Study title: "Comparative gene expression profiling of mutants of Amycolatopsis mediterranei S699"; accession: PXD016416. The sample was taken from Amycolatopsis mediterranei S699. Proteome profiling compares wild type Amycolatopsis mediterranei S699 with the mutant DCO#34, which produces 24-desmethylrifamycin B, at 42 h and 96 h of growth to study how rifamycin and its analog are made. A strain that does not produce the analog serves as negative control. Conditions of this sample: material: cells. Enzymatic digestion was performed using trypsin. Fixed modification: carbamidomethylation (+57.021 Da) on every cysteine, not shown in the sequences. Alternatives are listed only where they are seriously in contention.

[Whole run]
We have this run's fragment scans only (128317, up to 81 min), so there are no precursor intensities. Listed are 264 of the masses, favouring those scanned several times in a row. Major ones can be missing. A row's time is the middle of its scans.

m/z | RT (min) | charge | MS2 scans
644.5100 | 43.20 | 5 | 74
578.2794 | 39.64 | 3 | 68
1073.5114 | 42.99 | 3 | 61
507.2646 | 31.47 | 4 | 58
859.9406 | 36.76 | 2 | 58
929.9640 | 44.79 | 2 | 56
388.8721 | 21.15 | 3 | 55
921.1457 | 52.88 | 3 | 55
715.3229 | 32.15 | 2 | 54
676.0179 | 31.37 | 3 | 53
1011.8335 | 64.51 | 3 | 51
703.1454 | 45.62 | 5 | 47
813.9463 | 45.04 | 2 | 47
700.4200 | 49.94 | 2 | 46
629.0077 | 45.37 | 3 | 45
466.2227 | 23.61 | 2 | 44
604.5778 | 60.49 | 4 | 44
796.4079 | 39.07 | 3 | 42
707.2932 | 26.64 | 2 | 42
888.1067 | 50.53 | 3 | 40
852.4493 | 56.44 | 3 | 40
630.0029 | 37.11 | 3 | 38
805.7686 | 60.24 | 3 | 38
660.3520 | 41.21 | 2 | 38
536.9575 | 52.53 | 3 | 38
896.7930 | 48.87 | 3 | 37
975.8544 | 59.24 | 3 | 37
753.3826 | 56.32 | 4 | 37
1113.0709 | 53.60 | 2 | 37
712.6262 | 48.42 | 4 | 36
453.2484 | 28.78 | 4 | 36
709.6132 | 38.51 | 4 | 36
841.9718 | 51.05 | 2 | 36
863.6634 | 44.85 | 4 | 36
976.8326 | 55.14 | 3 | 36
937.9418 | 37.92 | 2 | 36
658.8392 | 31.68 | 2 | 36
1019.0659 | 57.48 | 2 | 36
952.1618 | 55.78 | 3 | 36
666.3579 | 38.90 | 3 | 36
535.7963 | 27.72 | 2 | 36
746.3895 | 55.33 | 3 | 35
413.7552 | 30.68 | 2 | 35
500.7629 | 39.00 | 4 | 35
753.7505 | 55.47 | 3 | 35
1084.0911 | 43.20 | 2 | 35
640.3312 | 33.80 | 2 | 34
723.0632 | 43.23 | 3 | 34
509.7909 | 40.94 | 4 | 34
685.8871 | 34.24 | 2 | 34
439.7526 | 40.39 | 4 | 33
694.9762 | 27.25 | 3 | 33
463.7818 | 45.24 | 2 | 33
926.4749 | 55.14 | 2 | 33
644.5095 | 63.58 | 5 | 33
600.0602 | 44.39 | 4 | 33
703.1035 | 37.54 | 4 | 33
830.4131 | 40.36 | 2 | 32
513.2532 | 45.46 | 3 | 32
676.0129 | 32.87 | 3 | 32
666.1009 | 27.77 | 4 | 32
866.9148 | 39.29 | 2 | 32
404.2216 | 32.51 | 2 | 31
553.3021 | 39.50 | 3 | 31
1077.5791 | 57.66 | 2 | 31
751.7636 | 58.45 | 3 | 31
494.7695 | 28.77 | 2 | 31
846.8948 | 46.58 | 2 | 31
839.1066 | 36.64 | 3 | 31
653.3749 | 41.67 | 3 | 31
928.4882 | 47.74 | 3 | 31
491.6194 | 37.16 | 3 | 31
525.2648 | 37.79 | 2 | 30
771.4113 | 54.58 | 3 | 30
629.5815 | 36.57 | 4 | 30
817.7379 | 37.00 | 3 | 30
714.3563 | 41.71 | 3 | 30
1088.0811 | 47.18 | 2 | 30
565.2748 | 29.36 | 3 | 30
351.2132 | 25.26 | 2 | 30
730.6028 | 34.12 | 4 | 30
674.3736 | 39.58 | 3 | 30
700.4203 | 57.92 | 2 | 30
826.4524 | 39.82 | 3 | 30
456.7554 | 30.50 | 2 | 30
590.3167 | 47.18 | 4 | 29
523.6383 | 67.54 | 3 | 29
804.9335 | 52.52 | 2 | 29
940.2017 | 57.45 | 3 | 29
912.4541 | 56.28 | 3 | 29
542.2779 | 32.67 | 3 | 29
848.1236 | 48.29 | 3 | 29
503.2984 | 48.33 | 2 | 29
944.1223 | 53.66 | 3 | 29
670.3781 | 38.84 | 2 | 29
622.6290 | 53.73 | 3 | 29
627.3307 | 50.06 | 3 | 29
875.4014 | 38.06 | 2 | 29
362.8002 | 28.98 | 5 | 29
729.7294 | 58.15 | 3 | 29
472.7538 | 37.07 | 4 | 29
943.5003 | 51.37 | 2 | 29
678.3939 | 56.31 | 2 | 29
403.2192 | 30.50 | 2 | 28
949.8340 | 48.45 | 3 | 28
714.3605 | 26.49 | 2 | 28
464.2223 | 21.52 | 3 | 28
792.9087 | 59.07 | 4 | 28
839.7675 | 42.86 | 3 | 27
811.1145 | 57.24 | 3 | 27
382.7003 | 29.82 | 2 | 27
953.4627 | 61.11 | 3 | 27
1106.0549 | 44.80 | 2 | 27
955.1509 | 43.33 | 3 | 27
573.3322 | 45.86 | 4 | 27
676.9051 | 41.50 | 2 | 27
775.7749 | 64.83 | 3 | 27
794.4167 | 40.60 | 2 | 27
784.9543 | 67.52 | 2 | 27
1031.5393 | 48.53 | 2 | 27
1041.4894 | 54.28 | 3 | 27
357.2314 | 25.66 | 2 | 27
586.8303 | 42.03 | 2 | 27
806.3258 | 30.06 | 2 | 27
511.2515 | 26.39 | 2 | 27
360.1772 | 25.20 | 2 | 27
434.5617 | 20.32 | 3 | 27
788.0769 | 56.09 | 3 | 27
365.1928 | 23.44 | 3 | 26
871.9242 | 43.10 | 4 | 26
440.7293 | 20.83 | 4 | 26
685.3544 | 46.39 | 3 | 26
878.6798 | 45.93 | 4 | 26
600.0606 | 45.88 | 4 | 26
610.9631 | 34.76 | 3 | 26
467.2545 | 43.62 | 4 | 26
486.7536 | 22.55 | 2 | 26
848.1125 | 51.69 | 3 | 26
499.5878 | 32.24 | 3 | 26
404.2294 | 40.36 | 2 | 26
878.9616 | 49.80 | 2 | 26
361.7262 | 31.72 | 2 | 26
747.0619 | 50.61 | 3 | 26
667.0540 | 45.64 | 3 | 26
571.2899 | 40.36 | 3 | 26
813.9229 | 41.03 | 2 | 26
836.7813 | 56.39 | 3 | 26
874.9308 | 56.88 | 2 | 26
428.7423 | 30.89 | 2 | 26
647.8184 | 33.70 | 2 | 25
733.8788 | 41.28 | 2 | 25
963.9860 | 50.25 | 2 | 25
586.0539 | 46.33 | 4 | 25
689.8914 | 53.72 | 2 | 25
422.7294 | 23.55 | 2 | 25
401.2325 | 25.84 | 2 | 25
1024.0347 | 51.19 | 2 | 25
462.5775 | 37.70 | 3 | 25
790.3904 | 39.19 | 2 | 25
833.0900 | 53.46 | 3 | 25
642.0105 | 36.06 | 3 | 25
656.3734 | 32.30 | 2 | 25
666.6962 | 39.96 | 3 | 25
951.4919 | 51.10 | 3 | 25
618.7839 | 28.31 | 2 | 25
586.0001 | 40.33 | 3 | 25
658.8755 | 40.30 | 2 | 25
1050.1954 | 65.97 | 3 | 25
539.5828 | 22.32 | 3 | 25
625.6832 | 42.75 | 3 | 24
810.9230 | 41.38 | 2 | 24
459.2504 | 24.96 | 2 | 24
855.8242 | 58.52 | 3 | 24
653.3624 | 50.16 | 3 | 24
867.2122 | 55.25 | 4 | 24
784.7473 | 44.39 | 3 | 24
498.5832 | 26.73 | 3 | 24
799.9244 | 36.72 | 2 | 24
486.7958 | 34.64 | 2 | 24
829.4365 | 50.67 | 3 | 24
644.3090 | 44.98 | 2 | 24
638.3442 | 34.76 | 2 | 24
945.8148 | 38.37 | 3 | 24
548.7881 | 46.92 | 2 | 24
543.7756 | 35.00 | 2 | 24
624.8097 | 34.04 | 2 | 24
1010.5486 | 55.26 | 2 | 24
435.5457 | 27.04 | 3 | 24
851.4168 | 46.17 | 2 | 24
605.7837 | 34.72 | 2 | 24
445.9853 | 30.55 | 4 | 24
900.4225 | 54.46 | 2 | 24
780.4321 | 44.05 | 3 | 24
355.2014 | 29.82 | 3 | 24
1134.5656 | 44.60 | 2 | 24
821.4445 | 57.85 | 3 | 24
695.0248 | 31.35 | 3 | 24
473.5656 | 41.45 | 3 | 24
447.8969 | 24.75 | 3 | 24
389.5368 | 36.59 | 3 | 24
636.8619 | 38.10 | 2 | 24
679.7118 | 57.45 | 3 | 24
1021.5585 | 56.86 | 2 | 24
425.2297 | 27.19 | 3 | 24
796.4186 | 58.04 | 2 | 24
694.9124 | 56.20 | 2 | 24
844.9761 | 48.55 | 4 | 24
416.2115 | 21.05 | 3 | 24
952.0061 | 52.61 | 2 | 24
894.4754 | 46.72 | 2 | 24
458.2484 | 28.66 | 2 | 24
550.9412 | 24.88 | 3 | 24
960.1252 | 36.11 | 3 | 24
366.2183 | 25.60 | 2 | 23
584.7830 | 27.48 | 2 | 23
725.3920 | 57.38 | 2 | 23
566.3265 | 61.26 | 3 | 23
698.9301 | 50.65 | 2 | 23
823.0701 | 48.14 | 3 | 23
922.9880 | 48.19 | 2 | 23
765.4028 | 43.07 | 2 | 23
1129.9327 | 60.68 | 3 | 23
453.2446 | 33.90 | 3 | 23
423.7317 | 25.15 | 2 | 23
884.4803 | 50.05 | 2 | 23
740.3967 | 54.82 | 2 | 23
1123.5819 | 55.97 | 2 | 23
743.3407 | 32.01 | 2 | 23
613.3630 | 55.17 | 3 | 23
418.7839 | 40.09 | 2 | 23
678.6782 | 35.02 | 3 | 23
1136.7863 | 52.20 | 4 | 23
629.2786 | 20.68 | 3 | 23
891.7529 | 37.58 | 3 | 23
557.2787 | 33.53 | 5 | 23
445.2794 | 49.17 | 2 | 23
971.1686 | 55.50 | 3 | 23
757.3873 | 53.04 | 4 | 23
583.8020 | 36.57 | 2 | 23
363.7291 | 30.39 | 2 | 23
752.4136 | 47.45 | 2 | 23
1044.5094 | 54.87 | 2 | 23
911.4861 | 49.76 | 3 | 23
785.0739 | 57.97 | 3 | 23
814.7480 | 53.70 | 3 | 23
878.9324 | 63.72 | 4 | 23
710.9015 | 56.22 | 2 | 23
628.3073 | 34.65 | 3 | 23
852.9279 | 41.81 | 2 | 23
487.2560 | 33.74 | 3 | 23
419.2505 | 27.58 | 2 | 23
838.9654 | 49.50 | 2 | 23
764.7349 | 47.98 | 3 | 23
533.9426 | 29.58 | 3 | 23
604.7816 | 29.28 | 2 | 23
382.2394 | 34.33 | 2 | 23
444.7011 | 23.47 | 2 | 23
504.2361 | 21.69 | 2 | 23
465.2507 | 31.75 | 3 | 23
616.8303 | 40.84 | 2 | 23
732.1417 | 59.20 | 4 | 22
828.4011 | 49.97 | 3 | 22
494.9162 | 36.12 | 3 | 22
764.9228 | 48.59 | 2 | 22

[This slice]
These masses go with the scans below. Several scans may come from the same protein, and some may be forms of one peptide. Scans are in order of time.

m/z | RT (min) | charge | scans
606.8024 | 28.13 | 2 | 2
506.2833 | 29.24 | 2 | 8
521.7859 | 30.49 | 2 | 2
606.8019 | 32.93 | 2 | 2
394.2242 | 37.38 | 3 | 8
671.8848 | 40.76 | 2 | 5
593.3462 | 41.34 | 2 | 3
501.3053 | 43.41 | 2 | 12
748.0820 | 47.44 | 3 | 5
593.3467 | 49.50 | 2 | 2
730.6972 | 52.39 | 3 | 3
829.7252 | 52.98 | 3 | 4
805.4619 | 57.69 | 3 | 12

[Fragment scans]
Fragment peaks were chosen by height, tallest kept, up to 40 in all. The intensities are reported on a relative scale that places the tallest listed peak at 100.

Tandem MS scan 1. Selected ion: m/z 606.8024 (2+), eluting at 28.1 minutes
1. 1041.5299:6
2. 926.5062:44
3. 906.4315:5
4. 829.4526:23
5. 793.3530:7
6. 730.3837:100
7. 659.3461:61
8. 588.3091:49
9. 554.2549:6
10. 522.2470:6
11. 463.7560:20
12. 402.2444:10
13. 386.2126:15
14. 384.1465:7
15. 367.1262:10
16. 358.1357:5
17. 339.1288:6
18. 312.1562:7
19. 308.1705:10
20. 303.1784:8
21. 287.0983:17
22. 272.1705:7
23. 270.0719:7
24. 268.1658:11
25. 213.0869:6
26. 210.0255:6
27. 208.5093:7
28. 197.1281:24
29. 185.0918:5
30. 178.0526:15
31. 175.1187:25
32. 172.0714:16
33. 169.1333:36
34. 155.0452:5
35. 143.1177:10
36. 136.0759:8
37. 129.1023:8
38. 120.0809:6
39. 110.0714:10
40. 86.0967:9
Peak identities: 175.1187 y1 +R; 303.1784 y3 +GA; 402.2444 y4 +V; 588.3091 y6 +GE; 659.3461 y7 +A; 730.3837 y8 +A; 829.4526 y9 +V; 926.5062 y10 +P; 463.7560 y10(2+); 1041.5299 y11 +D; 172.0714 b2 +GN; 287.0983 b3 +D; 384.1465 b4 +P; 554.2549 b6 +VA; 155.0452 b2-NH3; 270.0719 b3-NH3; 367.1262 b4-NH3; 793.3530 b9-H2O; 169.1333 int(PV-CO); 185.0918 int(DP-CO); 197.1281 int(PV); 213.0869 int(DP); 268.1658 int(PVA); 312.1562 int(DPV)
Match: GNDPVAAGEVGAR (0.99)
Source protein: PPE domain-containing protein (RAM_32130, A0A9R0P2A9)

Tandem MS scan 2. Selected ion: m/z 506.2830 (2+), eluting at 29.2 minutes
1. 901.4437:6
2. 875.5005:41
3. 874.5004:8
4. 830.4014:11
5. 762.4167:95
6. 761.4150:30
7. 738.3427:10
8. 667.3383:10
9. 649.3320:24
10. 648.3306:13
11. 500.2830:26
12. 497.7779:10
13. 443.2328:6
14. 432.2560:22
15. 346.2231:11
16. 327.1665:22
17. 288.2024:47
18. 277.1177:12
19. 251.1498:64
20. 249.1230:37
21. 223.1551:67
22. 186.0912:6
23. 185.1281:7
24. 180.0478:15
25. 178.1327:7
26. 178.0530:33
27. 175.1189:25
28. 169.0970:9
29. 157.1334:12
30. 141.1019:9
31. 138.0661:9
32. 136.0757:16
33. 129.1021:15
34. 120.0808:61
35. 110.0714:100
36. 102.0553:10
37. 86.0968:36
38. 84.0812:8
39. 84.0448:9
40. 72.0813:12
Peak identities: 175.1189 y1 +R; 432.2560 y4 +SAV; 648.3306 y6 +TD; 761.4150 y7 +L; 874.5004 y8 +L; 251.1498 b2 +HL; 667.3383 b6; 346.2231 b3-H2O; 649.3320 b6-H2O; 223.1551 a2; 72.0813 imm. V; 86.0968 imm. L/I; 110.0714 imm. H
Match: HLLTDSAVR (0.99)
Source protein: Glycosyl transferase (RAM_04625, A0A9R0NRP5)

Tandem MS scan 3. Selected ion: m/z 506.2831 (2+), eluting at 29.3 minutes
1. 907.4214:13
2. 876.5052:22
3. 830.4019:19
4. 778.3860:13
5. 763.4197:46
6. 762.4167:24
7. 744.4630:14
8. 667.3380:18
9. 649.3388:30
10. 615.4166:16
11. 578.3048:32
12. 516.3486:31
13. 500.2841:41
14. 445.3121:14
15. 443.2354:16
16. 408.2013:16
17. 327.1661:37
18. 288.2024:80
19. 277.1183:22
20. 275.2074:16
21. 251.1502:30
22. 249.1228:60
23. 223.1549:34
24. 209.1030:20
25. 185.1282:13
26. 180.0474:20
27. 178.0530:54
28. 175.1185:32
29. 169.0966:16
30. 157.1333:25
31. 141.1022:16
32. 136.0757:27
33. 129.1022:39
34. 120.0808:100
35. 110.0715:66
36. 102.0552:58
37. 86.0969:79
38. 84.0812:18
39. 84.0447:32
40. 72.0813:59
The same precursor as scan 2 and at about the same time. Shared peaks include scan 2's b2, b6 and y1.
Peak identities: 175.1185 y1 +R; 251.1502 b2 +HL; 667.3380 b6; 649.3388 b6-H2O; 223.1549 a2; 72.0813 imm. V; 86.0969 imm. L/I; 110.0715 imm. H
Match: HLLTDSAVR (0.90)
Source protein: Glycosyl transferase (RAM_04625, A0A9R0NRP5)

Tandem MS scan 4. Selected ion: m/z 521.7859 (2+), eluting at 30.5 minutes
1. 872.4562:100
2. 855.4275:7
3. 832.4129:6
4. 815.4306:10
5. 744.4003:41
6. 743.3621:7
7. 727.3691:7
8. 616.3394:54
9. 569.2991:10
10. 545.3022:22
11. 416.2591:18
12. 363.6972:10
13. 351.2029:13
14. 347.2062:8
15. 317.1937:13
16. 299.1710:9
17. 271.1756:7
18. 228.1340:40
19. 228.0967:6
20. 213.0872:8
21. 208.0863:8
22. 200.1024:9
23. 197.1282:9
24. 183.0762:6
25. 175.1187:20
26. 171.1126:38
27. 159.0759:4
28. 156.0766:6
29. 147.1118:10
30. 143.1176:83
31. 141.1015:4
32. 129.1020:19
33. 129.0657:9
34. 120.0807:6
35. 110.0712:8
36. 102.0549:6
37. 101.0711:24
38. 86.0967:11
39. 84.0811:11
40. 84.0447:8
Peak identities: 175.1187 y1 +R; 317.1937 y3 +AA; 416.2591 y4 +V; 545.3022 y5 +E; 616.3394 y6 +A; 744.4003 y7 +Q; 815.4306 y8 +A; 872.4562 y9 +G; 171.1126 b2 +AV; 228.1340 b3 +G; 299.1710 b4 +A; 727.3691 y7-NH3; 363.6972 y7-H2O(2+); 855.4275 y9-NH3; 143.1176 a2; 271.1756 a4; 129.0657 int(GA); 200.1024 int(AQ); 84.0447 imm. E-H2O; 101.0711 imm. Q; 102.0549 imm. E
Match: AVGAQAEVAAR (0.99)
Source protein: PPE domain-containing protein (RAM_32130, A0A9R0P2A9)

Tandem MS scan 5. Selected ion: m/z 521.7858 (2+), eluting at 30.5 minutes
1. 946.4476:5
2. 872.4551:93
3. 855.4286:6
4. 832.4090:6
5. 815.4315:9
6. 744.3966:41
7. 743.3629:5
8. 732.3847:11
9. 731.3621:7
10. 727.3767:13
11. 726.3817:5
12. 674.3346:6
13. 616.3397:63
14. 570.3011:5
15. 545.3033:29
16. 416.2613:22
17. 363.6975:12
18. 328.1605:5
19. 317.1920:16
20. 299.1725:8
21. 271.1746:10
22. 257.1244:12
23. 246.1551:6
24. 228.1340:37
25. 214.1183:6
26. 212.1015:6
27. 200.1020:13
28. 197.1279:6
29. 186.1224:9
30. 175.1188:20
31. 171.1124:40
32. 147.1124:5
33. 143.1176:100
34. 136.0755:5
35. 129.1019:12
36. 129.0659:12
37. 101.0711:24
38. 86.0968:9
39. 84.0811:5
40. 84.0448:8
Same precursor as scan 4 and at about the same time. The peaks in common include that scan's y1, y3, y4, y5, y6, y7, y8 and y9.
Peak identities: 175.1188 y1 +R; 246.1551 y2 +A; 317.1920 y3 +A; 416.2613 y4 +V; 545.3033 y5 +E; 616.3397 y6 +A; 744.3966 y7 +Q; 815.4315 y8 +A; 872.4551 y9 +G; 171.1124 b2 +AV; 228.1340 b3 +G; 299.1725 b4 +A; 726.3817 b8; 727.3767 y7-NH3; 363.6975 y7-H2O(2+); 855.4286 y9-NH3; 143.1176 a2; 271.1746 a4; 129.0659 int(GA); 200.1020 int(AQ); 257.1244 int(GAQ); 328.1605 int(GAQA); 84.0448 imm. E-H2O; 101.0711 imm. Q
Match: AVGAQAEVAAR (0.99)
Source protein: PPE domain-containing protein (RAM_32130, A0A9R0P2A9)

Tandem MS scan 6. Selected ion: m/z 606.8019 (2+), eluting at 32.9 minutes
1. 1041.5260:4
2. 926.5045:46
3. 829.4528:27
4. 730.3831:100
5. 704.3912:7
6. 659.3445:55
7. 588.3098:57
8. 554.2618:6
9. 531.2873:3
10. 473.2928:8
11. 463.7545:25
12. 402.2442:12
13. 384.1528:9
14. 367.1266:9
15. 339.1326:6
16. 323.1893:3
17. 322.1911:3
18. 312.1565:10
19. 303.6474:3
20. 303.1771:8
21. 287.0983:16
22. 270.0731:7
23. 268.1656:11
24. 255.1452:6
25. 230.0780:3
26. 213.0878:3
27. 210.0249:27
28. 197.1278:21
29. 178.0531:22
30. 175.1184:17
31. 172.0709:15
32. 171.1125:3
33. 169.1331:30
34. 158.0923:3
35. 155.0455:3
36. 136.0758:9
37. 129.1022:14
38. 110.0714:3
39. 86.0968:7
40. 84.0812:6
Same precursor as scan 1, but 5 min later. Shared peaks include scan 1's y4, y6, y7, y8, y9, y10, y10(2+) and y11.
Peak identities: 175.1184 y1 +R; 303.1771 y3 +GA; 402.2442 y4 +V; 531.2873 y5 +E; 588.3098 y6 +G; 659.3445 y7 +A; 730.3831 y8 +A; 829.4528 y9 +V; 926.5045 y10 +P; 463.7545 y10(2+); 1041.5260 y11 +D; 172.0709 b2 +GN; 287.0983 b3 +D; 384.1528 b4 +P; 554.2618 b6 +VA; 158.0923 y1-NH3; 155.0455 b2-NH3; 270.0731 b3-NH3; 367.1266 b4-NH3; 169.1331 int(PV-CO); 171.1125 int(VA); 197.1278 int(PV); 213.0878 int(DP); 230.0780 int(ND); 268.1656 int(PVA); 312.1565 int(DPV)
Match: GNDPVAAGEVGAR (0.99)
Source protein: PPE domain-containing protein (RAM_32130, A0A9R0P2A9)

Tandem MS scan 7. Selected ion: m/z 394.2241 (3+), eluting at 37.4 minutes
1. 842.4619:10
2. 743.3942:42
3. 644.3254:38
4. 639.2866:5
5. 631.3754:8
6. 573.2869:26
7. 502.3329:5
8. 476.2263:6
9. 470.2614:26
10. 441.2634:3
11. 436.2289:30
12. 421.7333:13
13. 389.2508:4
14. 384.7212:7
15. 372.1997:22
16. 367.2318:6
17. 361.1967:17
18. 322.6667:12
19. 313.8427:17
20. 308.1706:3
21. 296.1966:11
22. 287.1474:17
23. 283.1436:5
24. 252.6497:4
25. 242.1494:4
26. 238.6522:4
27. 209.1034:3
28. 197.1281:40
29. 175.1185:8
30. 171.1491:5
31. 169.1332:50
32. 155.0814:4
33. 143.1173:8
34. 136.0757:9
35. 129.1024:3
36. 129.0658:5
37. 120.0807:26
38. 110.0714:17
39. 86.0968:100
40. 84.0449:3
Peak identities: 175.1185 y1 +R; 436.2289 y4 +GFG; 573.2869 y5 +H; 287.1474 y5(2+); 644.3254 y6 +A; 322.6667 y6(2+); 743.3942 y7 +V; 372.1997 y7(2+); 842.4619 y8 +V; 421.7333 y8(2+); 470.2614 y9(2+) +P; 313.8427 y9(3+); 129.0658 b2 +AG; 242.1494 b3 +L; 361.1967 y3-H2O; 169.1332 int(PV-CO); 197.1281 int(PV); 209.1034 int(AH); 296.1966 int(PVV); 308.1706 int(VAH); 367.2318 int(GLPV); 86.0968 imm. L/I; 110.0714 imm. H; 120.0807 imm. F
Match: AGLPVVAHGFGR (0.99)
Source protein: Glycosyl transferase (RAM_04625, A0A9R0NRP5)

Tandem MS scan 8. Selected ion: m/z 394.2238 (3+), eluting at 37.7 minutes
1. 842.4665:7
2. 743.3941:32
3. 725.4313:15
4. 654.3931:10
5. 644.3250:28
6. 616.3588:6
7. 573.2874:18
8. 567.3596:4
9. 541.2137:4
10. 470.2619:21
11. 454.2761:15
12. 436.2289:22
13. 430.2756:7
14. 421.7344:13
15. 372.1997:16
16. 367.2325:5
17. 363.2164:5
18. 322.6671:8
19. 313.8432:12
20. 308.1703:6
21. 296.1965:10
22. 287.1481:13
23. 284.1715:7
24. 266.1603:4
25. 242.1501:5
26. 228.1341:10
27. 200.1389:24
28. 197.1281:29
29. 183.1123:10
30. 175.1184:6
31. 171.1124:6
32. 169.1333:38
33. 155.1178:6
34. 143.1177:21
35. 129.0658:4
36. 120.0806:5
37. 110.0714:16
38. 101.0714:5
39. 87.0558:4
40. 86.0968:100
Same precursor as scan 7 and at about the same time. The peaks in common include scan 7's y6, y6(2+), y7, y7(2+), y8, y8(2+), y9(2+) and y9(3+).
Peak identities: 175.1184 y1 +R; 436.2289 y4 +GFG; 573.2874 y5 +H; 287.1481 y5(2+); 644.3250 y6 +A; 322.6671 y6(2+); 743.3941 y7 +V; 372.1997 y7(2+); 842.4665 y8 +V; 421.7344 y8(2+); 470.2619 y9(2+) +P; 313.8432 y9(3+); 129.0658 b2 +AG; 242.1501 b3 +L; 101.0714 a2; 143.1177 int(GL-CO); 169.1333 int(PV-CO); 171.1124 int(GL); 197.1281 int(PV); 296.1965 int(PVV); 308.1703 int(VAH); 367.2325 int(GLPV); 86.0968 imm. L/I; 110.0714 imm. H; 120.0806 imm. F
Match: AGLPVVAHGFGR (0.99)
Source protein: Glycosyl transferase (RAM_04625, A0A9R0NRP5)
Probable co-eluting peptide: NLGAVASLGLHK, 3+, precursor 393.90. Ions: 228.1341 b2; 284.1715 y2; 454.2761 y4; 567.3596 y5; 654.3931 y6; 725.4313 y7

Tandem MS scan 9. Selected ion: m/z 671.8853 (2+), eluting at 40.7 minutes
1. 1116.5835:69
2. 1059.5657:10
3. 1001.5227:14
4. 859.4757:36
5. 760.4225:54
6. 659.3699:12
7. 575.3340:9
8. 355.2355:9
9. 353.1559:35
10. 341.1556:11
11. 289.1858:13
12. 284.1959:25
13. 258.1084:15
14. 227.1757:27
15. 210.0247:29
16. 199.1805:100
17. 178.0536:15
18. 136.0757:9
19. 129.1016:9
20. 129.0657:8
Peak identities: 289.1858 y3 +AAK; 659.3699 y7; 760.4225 y8 +T; 859.4757 y9 +V; 1059.5657 y11 +AE; 1116.5835 y12 +G; 227.1757 b2 +LL; 284.1959 b3 +G; 355.2355 b4 +A; 129.1016 y1-H2O; 199.1805 a2; 129.0657 int(GA); 258.1084 int(GAE)
Match: LLGAEVTAEAVAAK (0.99)
Source protein: Glycosyl transferase (RAM_04625, A0A9R0NRP5)

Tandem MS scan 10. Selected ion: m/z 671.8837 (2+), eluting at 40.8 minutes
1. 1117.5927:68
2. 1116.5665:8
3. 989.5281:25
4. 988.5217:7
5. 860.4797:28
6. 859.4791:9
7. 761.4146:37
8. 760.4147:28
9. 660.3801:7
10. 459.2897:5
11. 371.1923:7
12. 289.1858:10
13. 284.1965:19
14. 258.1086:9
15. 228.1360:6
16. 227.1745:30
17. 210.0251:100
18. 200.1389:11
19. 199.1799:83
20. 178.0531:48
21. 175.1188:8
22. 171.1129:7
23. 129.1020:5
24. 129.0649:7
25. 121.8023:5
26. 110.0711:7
The same precursor as scan 9 and at about the same time. Shared peaks include scan 9's b2, b3, y3, y8, y9 and y12.
Peak identities: 289.1858 y3 +AAK; 459.2897 y5 +AV; 760.4147 y8 +TAE; 859.4791 y9 +V; 988.5217 y10 +E; 1116.5665 y12 +GA; 227.1745 b2 +LL; 284.1965 b3 +G; 129.1020 y1-H2O; 200.1389 y2-H2O; 199.1799 a2; 258.1086 int(GAE); 371.1923 int(LGAE)
Match: LLGAEVTAEAVAAK (0.99)
Source protein: Glycosyl transferase (RAM_04625, A0A9R0NRP5)

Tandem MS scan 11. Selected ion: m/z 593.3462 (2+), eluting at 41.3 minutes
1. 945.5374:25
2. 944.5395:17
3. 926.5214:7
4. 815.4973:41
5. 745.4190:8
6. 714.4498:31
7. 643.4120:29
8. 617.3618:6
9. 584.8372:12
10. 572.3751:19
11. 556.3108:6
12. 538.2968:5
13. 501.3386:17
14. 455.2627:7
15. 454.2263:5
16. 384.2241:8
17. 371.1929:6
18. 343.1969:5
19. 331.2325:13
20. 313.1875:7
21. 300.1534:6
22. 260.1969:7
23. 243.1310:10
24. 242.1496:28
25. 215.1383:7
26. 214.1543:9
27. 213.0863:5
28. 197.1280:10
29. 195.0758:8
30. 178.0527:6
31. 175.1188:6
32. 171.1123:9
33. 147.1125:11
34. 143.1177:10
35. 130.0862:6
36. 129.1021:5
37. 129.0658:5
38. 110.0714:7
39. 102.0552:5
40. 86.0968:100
Peak identities: 147.1125 y1 +K; 260.1969 y2 +I; 331.2325 y3 +A; 501.3386 y5 +GL; 572.3751 y6 +A; 643.4120 y7 +A; 714.4498 y8 +A; 815.4973 y9 +T; 944.5395 y10 +E; 129.0658 b2 +AG; 242.1496 b3 +L; 371.1929 b4 +E; 129.1021 y1-H2O; 130.0862 y1-NH3; 926.5214 y10-H2O; 454.2263 b5-H2O; 214.1543 a3; 343.1969 a4; 584.8372 parent-NH3(2+); 143.1177 int(GL-CO); 171.1123 int(GL); 300.1534 int(GLE); 313.1875 int(AAGL); 86.0968 imm. L/I; 102.0552 imm. E
Match: AGLETAAAGLAIK (0.99)
Source protein: Glycosyl transferase (RAM_04625, A0A9R0NRP5)

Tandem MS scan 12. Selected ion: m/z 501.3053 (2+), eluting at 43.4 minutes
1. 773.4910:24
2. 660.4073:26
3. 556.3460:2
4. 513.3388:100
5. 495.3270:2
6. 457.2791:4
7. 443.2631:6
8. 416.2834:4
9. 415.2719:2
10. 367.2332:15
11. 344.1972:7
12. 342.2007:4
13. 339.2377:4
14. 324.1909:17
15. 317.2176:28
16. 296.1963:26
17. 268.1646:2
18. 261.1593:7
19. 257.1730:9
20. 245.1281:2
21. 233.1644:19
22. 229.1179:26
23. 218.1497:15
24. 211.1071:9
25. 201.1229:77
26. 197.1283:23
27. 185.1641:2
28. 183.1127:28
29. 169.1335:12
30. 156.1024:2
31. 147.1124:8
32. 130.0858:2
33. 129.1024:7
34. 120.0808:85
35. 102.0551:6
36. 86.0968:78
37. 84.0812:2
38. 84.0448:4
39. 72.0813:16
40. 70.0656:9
Peak identities: 147.1124 y1 +K; 218.1497 y2 +A; 317.2176 y3 +V; 416.2834 y4 +V; 513.3388 y5 +P; 257.1730 y5(2+); 660.4073 y6 +F; 773.4910 y7 +L; 229.1179 b2 +EV; 342.2007 b3 +L; 129.1024 y1-H2O; 130.0858 y1-NH3; 211.1071 b2-H2O; 324.1909 b3-H2O; 102.0551 a1; 201.1229 a2; 169.1335 int(PV-CO); 197.1283 int(PV); 233.1644 int(LF-CO); 245.1281 int(FP); 261.1593 int(LF); 296.1963 int(PVV); 344.1972 int(FPV); 367.2332 int(PVVA); 443.2631 int(FPVV); 457.2791 int(VLFP); 70.0656 imm. P; 72.0813 imm. V; 84.0448 imm. E-H2O; 84.0812 imm. K-NH3; 86.0968 imm. L/I; 120.0808 imm. F
Match: EVLFPVVAK (0.99)
Source protein: Glycosyl transferase (RAM_04625, A0A9R0NRP5)

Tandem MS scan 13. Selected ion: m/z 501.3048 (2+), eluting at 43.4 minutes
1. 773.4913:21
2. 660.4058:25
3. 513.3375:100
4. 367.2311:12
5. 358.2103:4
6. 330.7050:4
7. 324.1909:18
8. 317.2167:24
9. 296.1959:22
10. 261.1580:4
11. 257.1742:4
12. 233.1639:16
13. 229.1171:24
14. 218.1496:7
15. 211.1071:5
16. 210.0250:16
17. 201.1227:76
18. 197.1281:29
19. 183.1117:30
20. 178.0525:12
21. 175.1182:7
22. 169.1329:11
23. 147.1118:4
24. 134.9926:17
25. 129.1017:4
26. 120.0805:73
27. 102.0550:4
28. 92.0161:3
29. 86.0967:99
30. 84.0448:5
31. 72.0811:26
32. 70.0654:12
The same precursor as scan 12 and at about the same time. Shared peaks include scan 12's b2, y1, y2, y3, y5, y5(2+), y6 and y7.
Peak identities: 147.1118 y1 +K; 218.1496 y2 +A; 317.2167 y3 +V; 513.3375 y5 +PV; 257.1742 y5(2+); 660.4058 y6 +F; 330.7050 y6(2+); 773.4913 y7 +L; 229.1171 b2 +EV; 129.1017 y1-H2O; 211.1071 b2-H2O; 324.1909 b3-H2O; 102.0550 a1; 201.1227 a2; 169.1329 int(PV-CO); 197.1281 int(PV); 233.1639 int(LF-CO); 261.1580 int(LF); 296.1959 int(PVV); 358.2103 int(LFP); 367.2311 int(PVVA); 70.0654 imm. P; 72.0811 imm. V; 84.0448 imm. E-H2O; 86.0967 imm. L/I; 120.0805 imm. F
Match: EVLFPVVAK (0.99)
Source protein: Glycosyl transferase (RAM_04625, A0A9R0NRP5)

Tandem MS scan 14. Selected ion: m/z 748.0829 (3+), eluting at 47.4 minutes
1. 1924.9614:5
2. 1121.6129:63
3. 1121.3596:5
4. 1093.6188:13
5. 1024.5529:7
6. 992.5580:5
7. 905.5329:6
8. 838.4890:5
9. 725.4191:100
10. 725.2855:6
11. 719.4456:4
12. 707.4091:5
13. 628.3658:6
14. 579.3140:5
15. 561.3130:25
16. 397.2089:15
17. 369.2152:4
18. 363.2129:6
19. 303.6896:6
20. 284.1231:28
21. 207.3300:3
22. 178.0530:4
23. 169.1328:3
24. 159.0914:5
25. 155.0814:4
Peak identities: 628.3658 y6; 725.4191 y7 +P; 363.2129 y7(2+); 838.4890 y8 +L; 1024.5529 y10 +GE; 719.4456 b7; 905.5329 b8 +W; 992.5580 b9 +S; 1121.6129 b10 +E; 561.3130 b10(2+); 707.4091 y7-H2O; 169.1328 a2; 1093.6188 a10; 155.0814 int(PG); 284.1231 int(EPG); 397.2089 int(PGEL); 579.3140 int(PPGVLD); 159.0914 imm. W
Match: VPLRPVGWSEPGELPPGVLDK (0.90)
Source protein: Glycosyl transferase (RAM_04625, A0A9R0NRP5)

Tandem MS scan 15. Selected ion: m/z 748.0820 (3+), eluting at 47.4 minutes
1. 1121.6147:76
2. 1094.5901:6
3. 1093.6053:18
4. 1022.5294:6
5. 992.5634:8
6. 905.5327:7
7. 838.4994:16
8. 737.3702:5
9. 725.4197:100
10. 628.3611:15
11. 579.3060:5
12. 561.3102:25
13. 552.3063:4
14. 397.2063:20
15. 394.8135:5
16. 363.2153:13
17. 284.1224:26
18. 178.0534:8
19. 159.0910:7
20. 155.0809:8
The same precursor as scan 14 and at about the same time. Recurring here: scan 14's b8, b9, b10, b10(2+), y6, y7, y7(2+) and y8.
Peak identities: 628.3611 y6; 725.4197 y7 +P; 363.2153 y7(2+); 838.4994 y8 +L; 905.5327 b8; 992.5634 b9 +S; 1121.6147 b10 +E; 561.3102 b10(2+); 552.3063 b10-H2O(2+); 155.0809 int(PG); 284.1224 int(EPG); 397.2063 int(PGEL); 159.0910 imm. W
Match: VPLRPVGWSEPGELPPGVLDK (0.90)
Source protein: Glycosyl transferase (RAM_04625, A0A9R0NRP5)

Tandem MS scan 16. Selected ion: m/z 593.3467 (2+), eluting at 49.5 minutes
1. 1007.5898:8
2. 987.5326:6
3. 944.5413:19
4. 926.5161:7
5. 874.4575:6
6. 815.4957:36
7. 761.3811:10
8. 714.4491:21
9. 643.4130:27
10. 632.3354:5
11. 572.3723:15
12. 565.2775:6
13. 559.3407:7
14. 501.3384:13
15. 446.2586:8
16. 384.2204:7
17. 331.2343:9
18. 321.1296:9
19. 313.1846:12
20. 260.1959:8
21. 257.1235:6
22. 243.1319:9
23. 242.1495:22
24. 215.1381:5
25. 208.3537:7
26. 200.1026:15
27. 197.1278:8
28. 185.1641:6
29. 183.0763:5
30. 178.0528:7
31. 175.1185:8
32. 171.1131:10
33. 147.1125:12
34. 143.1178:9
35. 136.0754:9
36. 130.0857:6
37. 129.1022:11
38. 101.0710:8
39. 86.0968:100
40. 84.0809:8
The same precursor as scan 11, but 8 min later. The peaks in common include that scan's y2, y3, y5, y6, y7, y8, y9 and y10.
Peak identities: 147.1125 y1 +K; 260.1959 y2 +I; 331.2343 y3 +A; 501.3384 y5 +GL; 572.3723 y6 +A; 643.4130 y7 +A; 714.4491 y8 +A; 815.4957 y9 +T; 944.5413 y10 +E; 242.1495 b3 +AGL; 129.1022 y1-H2O; 130.0857 y1-NH3; 101.0710 a2; 143.1178 int(GL-CO); 171.1131 int(GL); 200.1026 int(AAG); 215.1381 int(LE-CO); 243.1319 int(LE); 313.1846 int(AAGL); 84.0809 imm. K-NH3; 86.0968 imm. L/I
Match: AGLETAAAGLAIK (0.99)
Source protein: Glycosyl transferase (RAM_04625, A0A9R0NRP5)

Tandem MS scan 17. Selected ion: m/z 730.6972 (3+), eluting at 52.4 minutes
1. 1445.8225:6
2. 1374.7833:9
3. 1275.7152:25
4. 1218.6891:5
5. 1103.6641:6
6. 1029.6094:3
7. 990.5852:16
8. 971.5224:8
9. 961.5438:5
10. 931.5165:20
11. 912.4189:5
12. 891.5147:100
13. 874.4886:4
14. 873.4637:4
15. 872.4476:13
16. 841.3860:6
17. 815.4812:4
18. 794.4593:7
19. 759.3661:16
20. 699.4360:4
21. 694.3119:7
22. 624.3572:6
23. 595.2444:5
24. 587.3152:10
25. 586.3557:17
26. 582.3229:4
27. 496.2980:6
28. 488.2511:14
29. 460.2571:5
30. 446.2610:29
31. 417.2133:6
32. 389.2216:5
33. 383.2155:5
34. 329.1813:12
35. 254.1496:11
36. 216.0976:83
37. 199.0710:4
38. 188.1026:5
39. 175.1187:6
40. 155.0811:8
Peak identities: 586.3557 y5; 699.4360 y6 +L; 961.5438 y8 +DF; 595.2444 b6; 694.3119 b7 +V; 841.3860 b8 +F; 912.4189 b9 +A; 216.0976 a3
Match: DAGHDVVFATSEDFLPQLTK (0.90)
Source protein: Glycosyl transferase (RAM_04625, A0A9R0NRP5)
Probable co-eluting peptide: TNLPGVYAVGDIVPGLQLAHR, 3+, precursor 730.74. Ions: 175.1187 y1; 329.1813 b3; 383.2155 y3; 496.2980 y4; 582.3229 b6; 624.3572 y5; 794.4593 y7; 891.5147 y8; 990.5852 y9; 1103.6641 y10; 1218.6891 y11; 1275.7152 y12; 1374.7833 y13; 1445.8225 y14

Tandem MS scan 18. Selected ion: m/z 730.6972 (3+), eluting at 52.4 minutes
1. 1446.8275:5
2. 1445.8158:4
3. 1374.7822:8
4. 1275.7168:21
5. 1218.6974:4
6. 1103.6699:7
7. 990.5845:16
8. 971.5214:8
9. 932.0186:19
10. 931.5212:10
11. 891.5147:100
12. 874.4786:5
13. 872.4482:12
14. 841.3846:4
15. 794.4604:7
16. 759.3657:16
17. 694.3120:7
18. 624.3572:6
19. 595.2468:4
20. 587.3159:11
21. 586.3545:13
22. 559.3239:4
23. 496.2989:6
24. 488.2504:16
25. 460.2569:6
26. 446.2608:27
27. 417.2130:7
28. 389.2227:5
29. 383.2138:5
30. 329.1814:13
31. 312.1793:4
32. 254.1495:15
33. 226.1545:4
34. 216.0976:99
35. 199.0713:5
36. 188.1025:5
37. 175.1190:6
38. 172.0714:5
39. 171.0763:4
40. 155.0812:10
Same precursor as scan 17 and at about the same time. Recurring here: scan 17's b6, b7, b8 and y5.
Peak identities: 586.3545 y5; 595.2468 b6; 694.3120 b7 +V; 841.3846 b8 +F; 216.0976 a3
Match: DAGHDVVFATSEDFLPQLTK (0.60)
Source protein: Glycosyl transferase (RAM_04625, A0A9R0NRP5), if the peptide is right
Probable co-eluting peptide: TNLPGVYAVGDIVPGLQLAHR, 3+, precursor 730.74. Ions: 175.1190 y1; 312.1793 y2; 329.1814 b3; 383.2138 y3; 496.2989 y4; 624.3572 y5; 794.4604 y7; 891.5147 y8; 990.5845 y9; 1103.6699 y10; 1218.6974 y11; 1275.7168 y12; 1374.7822 y13; 1445.8158 y14

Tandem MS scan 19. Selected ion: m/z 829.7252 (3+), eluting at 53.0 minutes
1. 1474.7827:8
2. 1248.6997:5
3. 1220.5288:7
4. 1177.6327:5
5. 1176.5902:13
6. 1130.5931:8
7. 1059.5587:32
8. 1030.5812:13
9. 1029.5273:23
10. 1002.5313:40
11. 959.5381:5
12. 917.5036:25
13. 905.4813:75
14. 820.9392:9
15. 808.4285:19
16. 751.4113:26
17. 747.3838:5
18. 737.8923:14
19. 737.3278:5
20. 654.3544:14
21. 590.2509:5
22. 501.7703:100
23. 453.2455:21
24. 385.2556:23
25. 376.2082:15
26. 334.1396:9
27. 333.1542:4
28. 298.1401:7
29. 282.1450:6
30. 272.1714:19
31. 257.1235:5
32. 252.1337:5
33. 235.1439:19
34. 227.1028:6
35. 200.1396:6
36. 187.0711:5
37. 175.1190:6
Peak identities: 175.1190 y1 +R; 272.1714 y2 +P; 385.2556 y3 +I; 654.3544 y6 +PGD; 751.4113 y7 +P; 376.2082 y7(2+); 808.4285 y8 +G; 905.4813 y9 +P; 453.2455 y9(2+); 1002.5313 y10 +P; 501.7703 y10(2+); 1059.5587 y11 +G; 1130.5931 y12 +A; 187.0711 b2 +DA; 334.1396 b3 +F; 590.2509 b6 +GQA; 737.3278 b7 +F; 252.1337 int(GPP); 257.1235 int(GQA); 333.1542 int(FGQ)
Match: DAFGQAFGETFGEAGPPGPPGDIPR (0.99)
Source protein: Glycosyl transferase (RAM_04625, A0A9R0NRP5)
Probable co-eluting peptide: NAPEAFLGLLSGANTGK, 2+, precursor 830.44. Ions: 917.5036 y10; 1030.5812 y11; 1248.6997 y13; 1474.7827 y15

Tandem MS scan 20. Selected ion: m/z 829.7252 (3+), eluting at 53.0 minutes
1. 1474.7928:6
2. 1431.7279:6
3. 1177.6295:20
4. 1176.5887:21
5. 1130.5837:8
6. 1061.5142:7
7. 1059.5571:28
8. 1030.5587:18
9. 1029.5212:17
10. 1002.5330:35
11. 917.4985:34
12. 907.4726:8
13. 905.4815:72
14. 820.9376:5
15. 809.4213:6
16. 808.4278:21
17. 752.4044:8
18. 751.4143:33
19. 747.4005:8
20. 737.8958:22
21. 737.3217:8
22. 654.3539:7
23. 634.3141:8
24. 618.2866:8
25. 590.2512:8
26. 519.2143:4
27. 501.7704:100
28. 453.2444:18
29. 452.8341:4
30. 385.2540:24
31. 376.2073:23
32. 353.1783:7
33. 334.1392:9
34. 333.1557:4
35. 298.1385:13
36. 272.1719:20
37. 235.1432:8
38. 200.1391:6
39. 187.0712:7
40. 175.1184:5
The same precursor as scan 19 and at about the same time. Recurring here: that scan's y7(2+), y8, y9, y9(2+), y10, y10(2+), y11 and y12.
Peak identities: 175.1184 y1 +R; 272.1719 y2 +P; 385.2540 y3 +I; 654.3539 y6 +PGD; 751.4143 y7 +P; 376.2073 y7(2+); 808.4278 y8 +G; 905.4815 y9 +P; 453.2444 y9(2+); 1002.5330 y10 +P; 501.7704 y10(2+); 1059.5571 y11 +G; 1130.5837 y12 +A; 187.0712 b2 +DA; 334.1392 b3 +F; 519.2143 b5 +GQ; 590.2512 b6 +A; 737.3217 b7 +F; 333.1557 int(FGQ)
Match: DAFGQAFGETFGEAGPPGPPGDIPR (0.99)
Source protein: Glycosyl transferase (RAM_04625, A0A9R0NRP5)
Probable co-eluting peptide: NAPEAFLGLLSGANTGK, 2+, precursor 830.44. Ions: 634.3141 y7; 747.4005 y8; 917.4985 y10; 1474.7928 y15

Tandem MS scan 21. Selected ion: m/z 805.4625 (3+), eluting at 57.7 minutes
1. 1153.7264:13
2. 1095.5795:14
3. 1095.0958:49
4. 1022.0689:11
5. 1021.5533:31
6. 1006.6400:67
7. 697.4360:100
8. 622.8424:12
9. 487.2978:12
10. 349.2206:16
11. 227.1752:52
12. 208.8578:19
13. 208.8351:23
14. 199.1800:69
Peak identities: 487.2978 y5; 697.4360 y7 +PL; 349.2206 y7(2+); 1006.6400 y10 +PLV; 227.1752 b2 +LL; 199.1800 a2
Match: LLFTSLGSFGHTFPLVPLAVAAR (0.60)
Source protein: Glycosyl transferase (RAM_04625, A0A9R0NRP5), if the peptide is right

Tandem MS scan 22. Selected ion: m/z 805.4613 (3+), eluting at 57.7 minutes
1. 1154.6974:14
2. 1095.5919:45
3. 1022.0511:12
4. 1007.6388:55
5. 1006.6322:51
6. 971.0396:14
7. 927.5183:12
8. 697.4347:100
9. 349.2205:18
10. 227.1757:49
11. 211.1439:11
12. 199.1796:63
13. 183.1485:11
Peak identities: 697.4347 y7; 349.2205 y7(2+); 1006.6322 y10 +PLV; 227.1757 b2 +LL; 199.1796 a2; 183.1485 int(PL-CO); 211.1439 int(PL); 1007.6388 y10 M+1
Match: LLFTSLGSFGHTFPLVPLAVAAR (0.60)
Source protein: Glycosyl transferase (RAM_04625, A0A9R0NRP5), if the peptide is right

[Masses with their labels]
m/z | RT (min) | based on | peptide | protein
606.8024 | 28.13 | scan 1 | GNDPVAAGEVGAR | PPE domain-containing protein (A0A9R0P2A9)
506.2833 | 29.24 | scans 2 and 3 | HLLTDSAVR | Glycosyl transferase (A0A9R0NRP5)
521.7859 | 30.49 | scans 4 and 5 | AVGAQAEVAAR | PPE domain-containing protein (A0A9R0P2A9)
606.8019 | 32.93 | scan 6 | GNDPVAAGEVGAR | PPE domain-containing protein (A0A9R0P2A9)
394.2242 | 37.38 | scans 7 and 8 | AGLPVVAHGFGR | Glycosyl transferase (A0A9R0NRP5)
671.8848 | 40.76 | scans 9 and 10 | LLGAEVTAEAVAAK | Glycosyl transferase (A0A9R0NRP5)
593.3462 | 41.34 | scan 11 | AGLETAAAGLAIK | Glycosyl transferase (A0A9R0NRP5)
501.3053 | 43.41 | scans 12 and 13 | EVLFPVVAK | Glycosyl transferase (A0A9R0NRP5)
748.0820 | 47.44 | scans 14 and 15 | VPLRPVGWSEPGELPPGVLDK | Glycosyl transferase (A0A9R0NRP5)
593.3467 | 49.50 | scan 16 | AGLETAAAGLAIK | Glycosyl transferase (A0A9R0NRP5)
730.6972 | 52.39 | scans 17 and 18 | DAGHDVVFATSEDFLPQLTK | Glycosyl transferase (A0A9R0NRP5)
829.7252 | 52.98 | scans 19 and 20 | DAFGQAFGETFGEAGPPGPPGDIPR | Glycosyl transferase (A0A9R0NRP5)
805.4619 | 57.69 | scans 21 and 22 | LLFTSLGSFGHTFPLVPLAVAAR (uncertain) | Glycosyl transferase (A0A9R0NRP5), if the peptide is right

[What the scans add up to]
- Scans 1, 4, 5 and 6: 2 peptides of PPE domain-containing protein (RAM_32130, A0A9R0P2A9). These scans cover residues 26-38 and 96-106 of its 185 residues.
- Scans 2, 3, 7, 8, 9, 10, 11, 12, 13, 14, 15, 16, 17, 19 and 20: 8 peptides of Glycosyl transferase (RAM_04625, A0A9R0NRP5). These scans cover residues 26-92, 134-145, 201-221, 336-349 and 352-360 of its 387 residues. Scans 18, 21 and 22 may belong here too.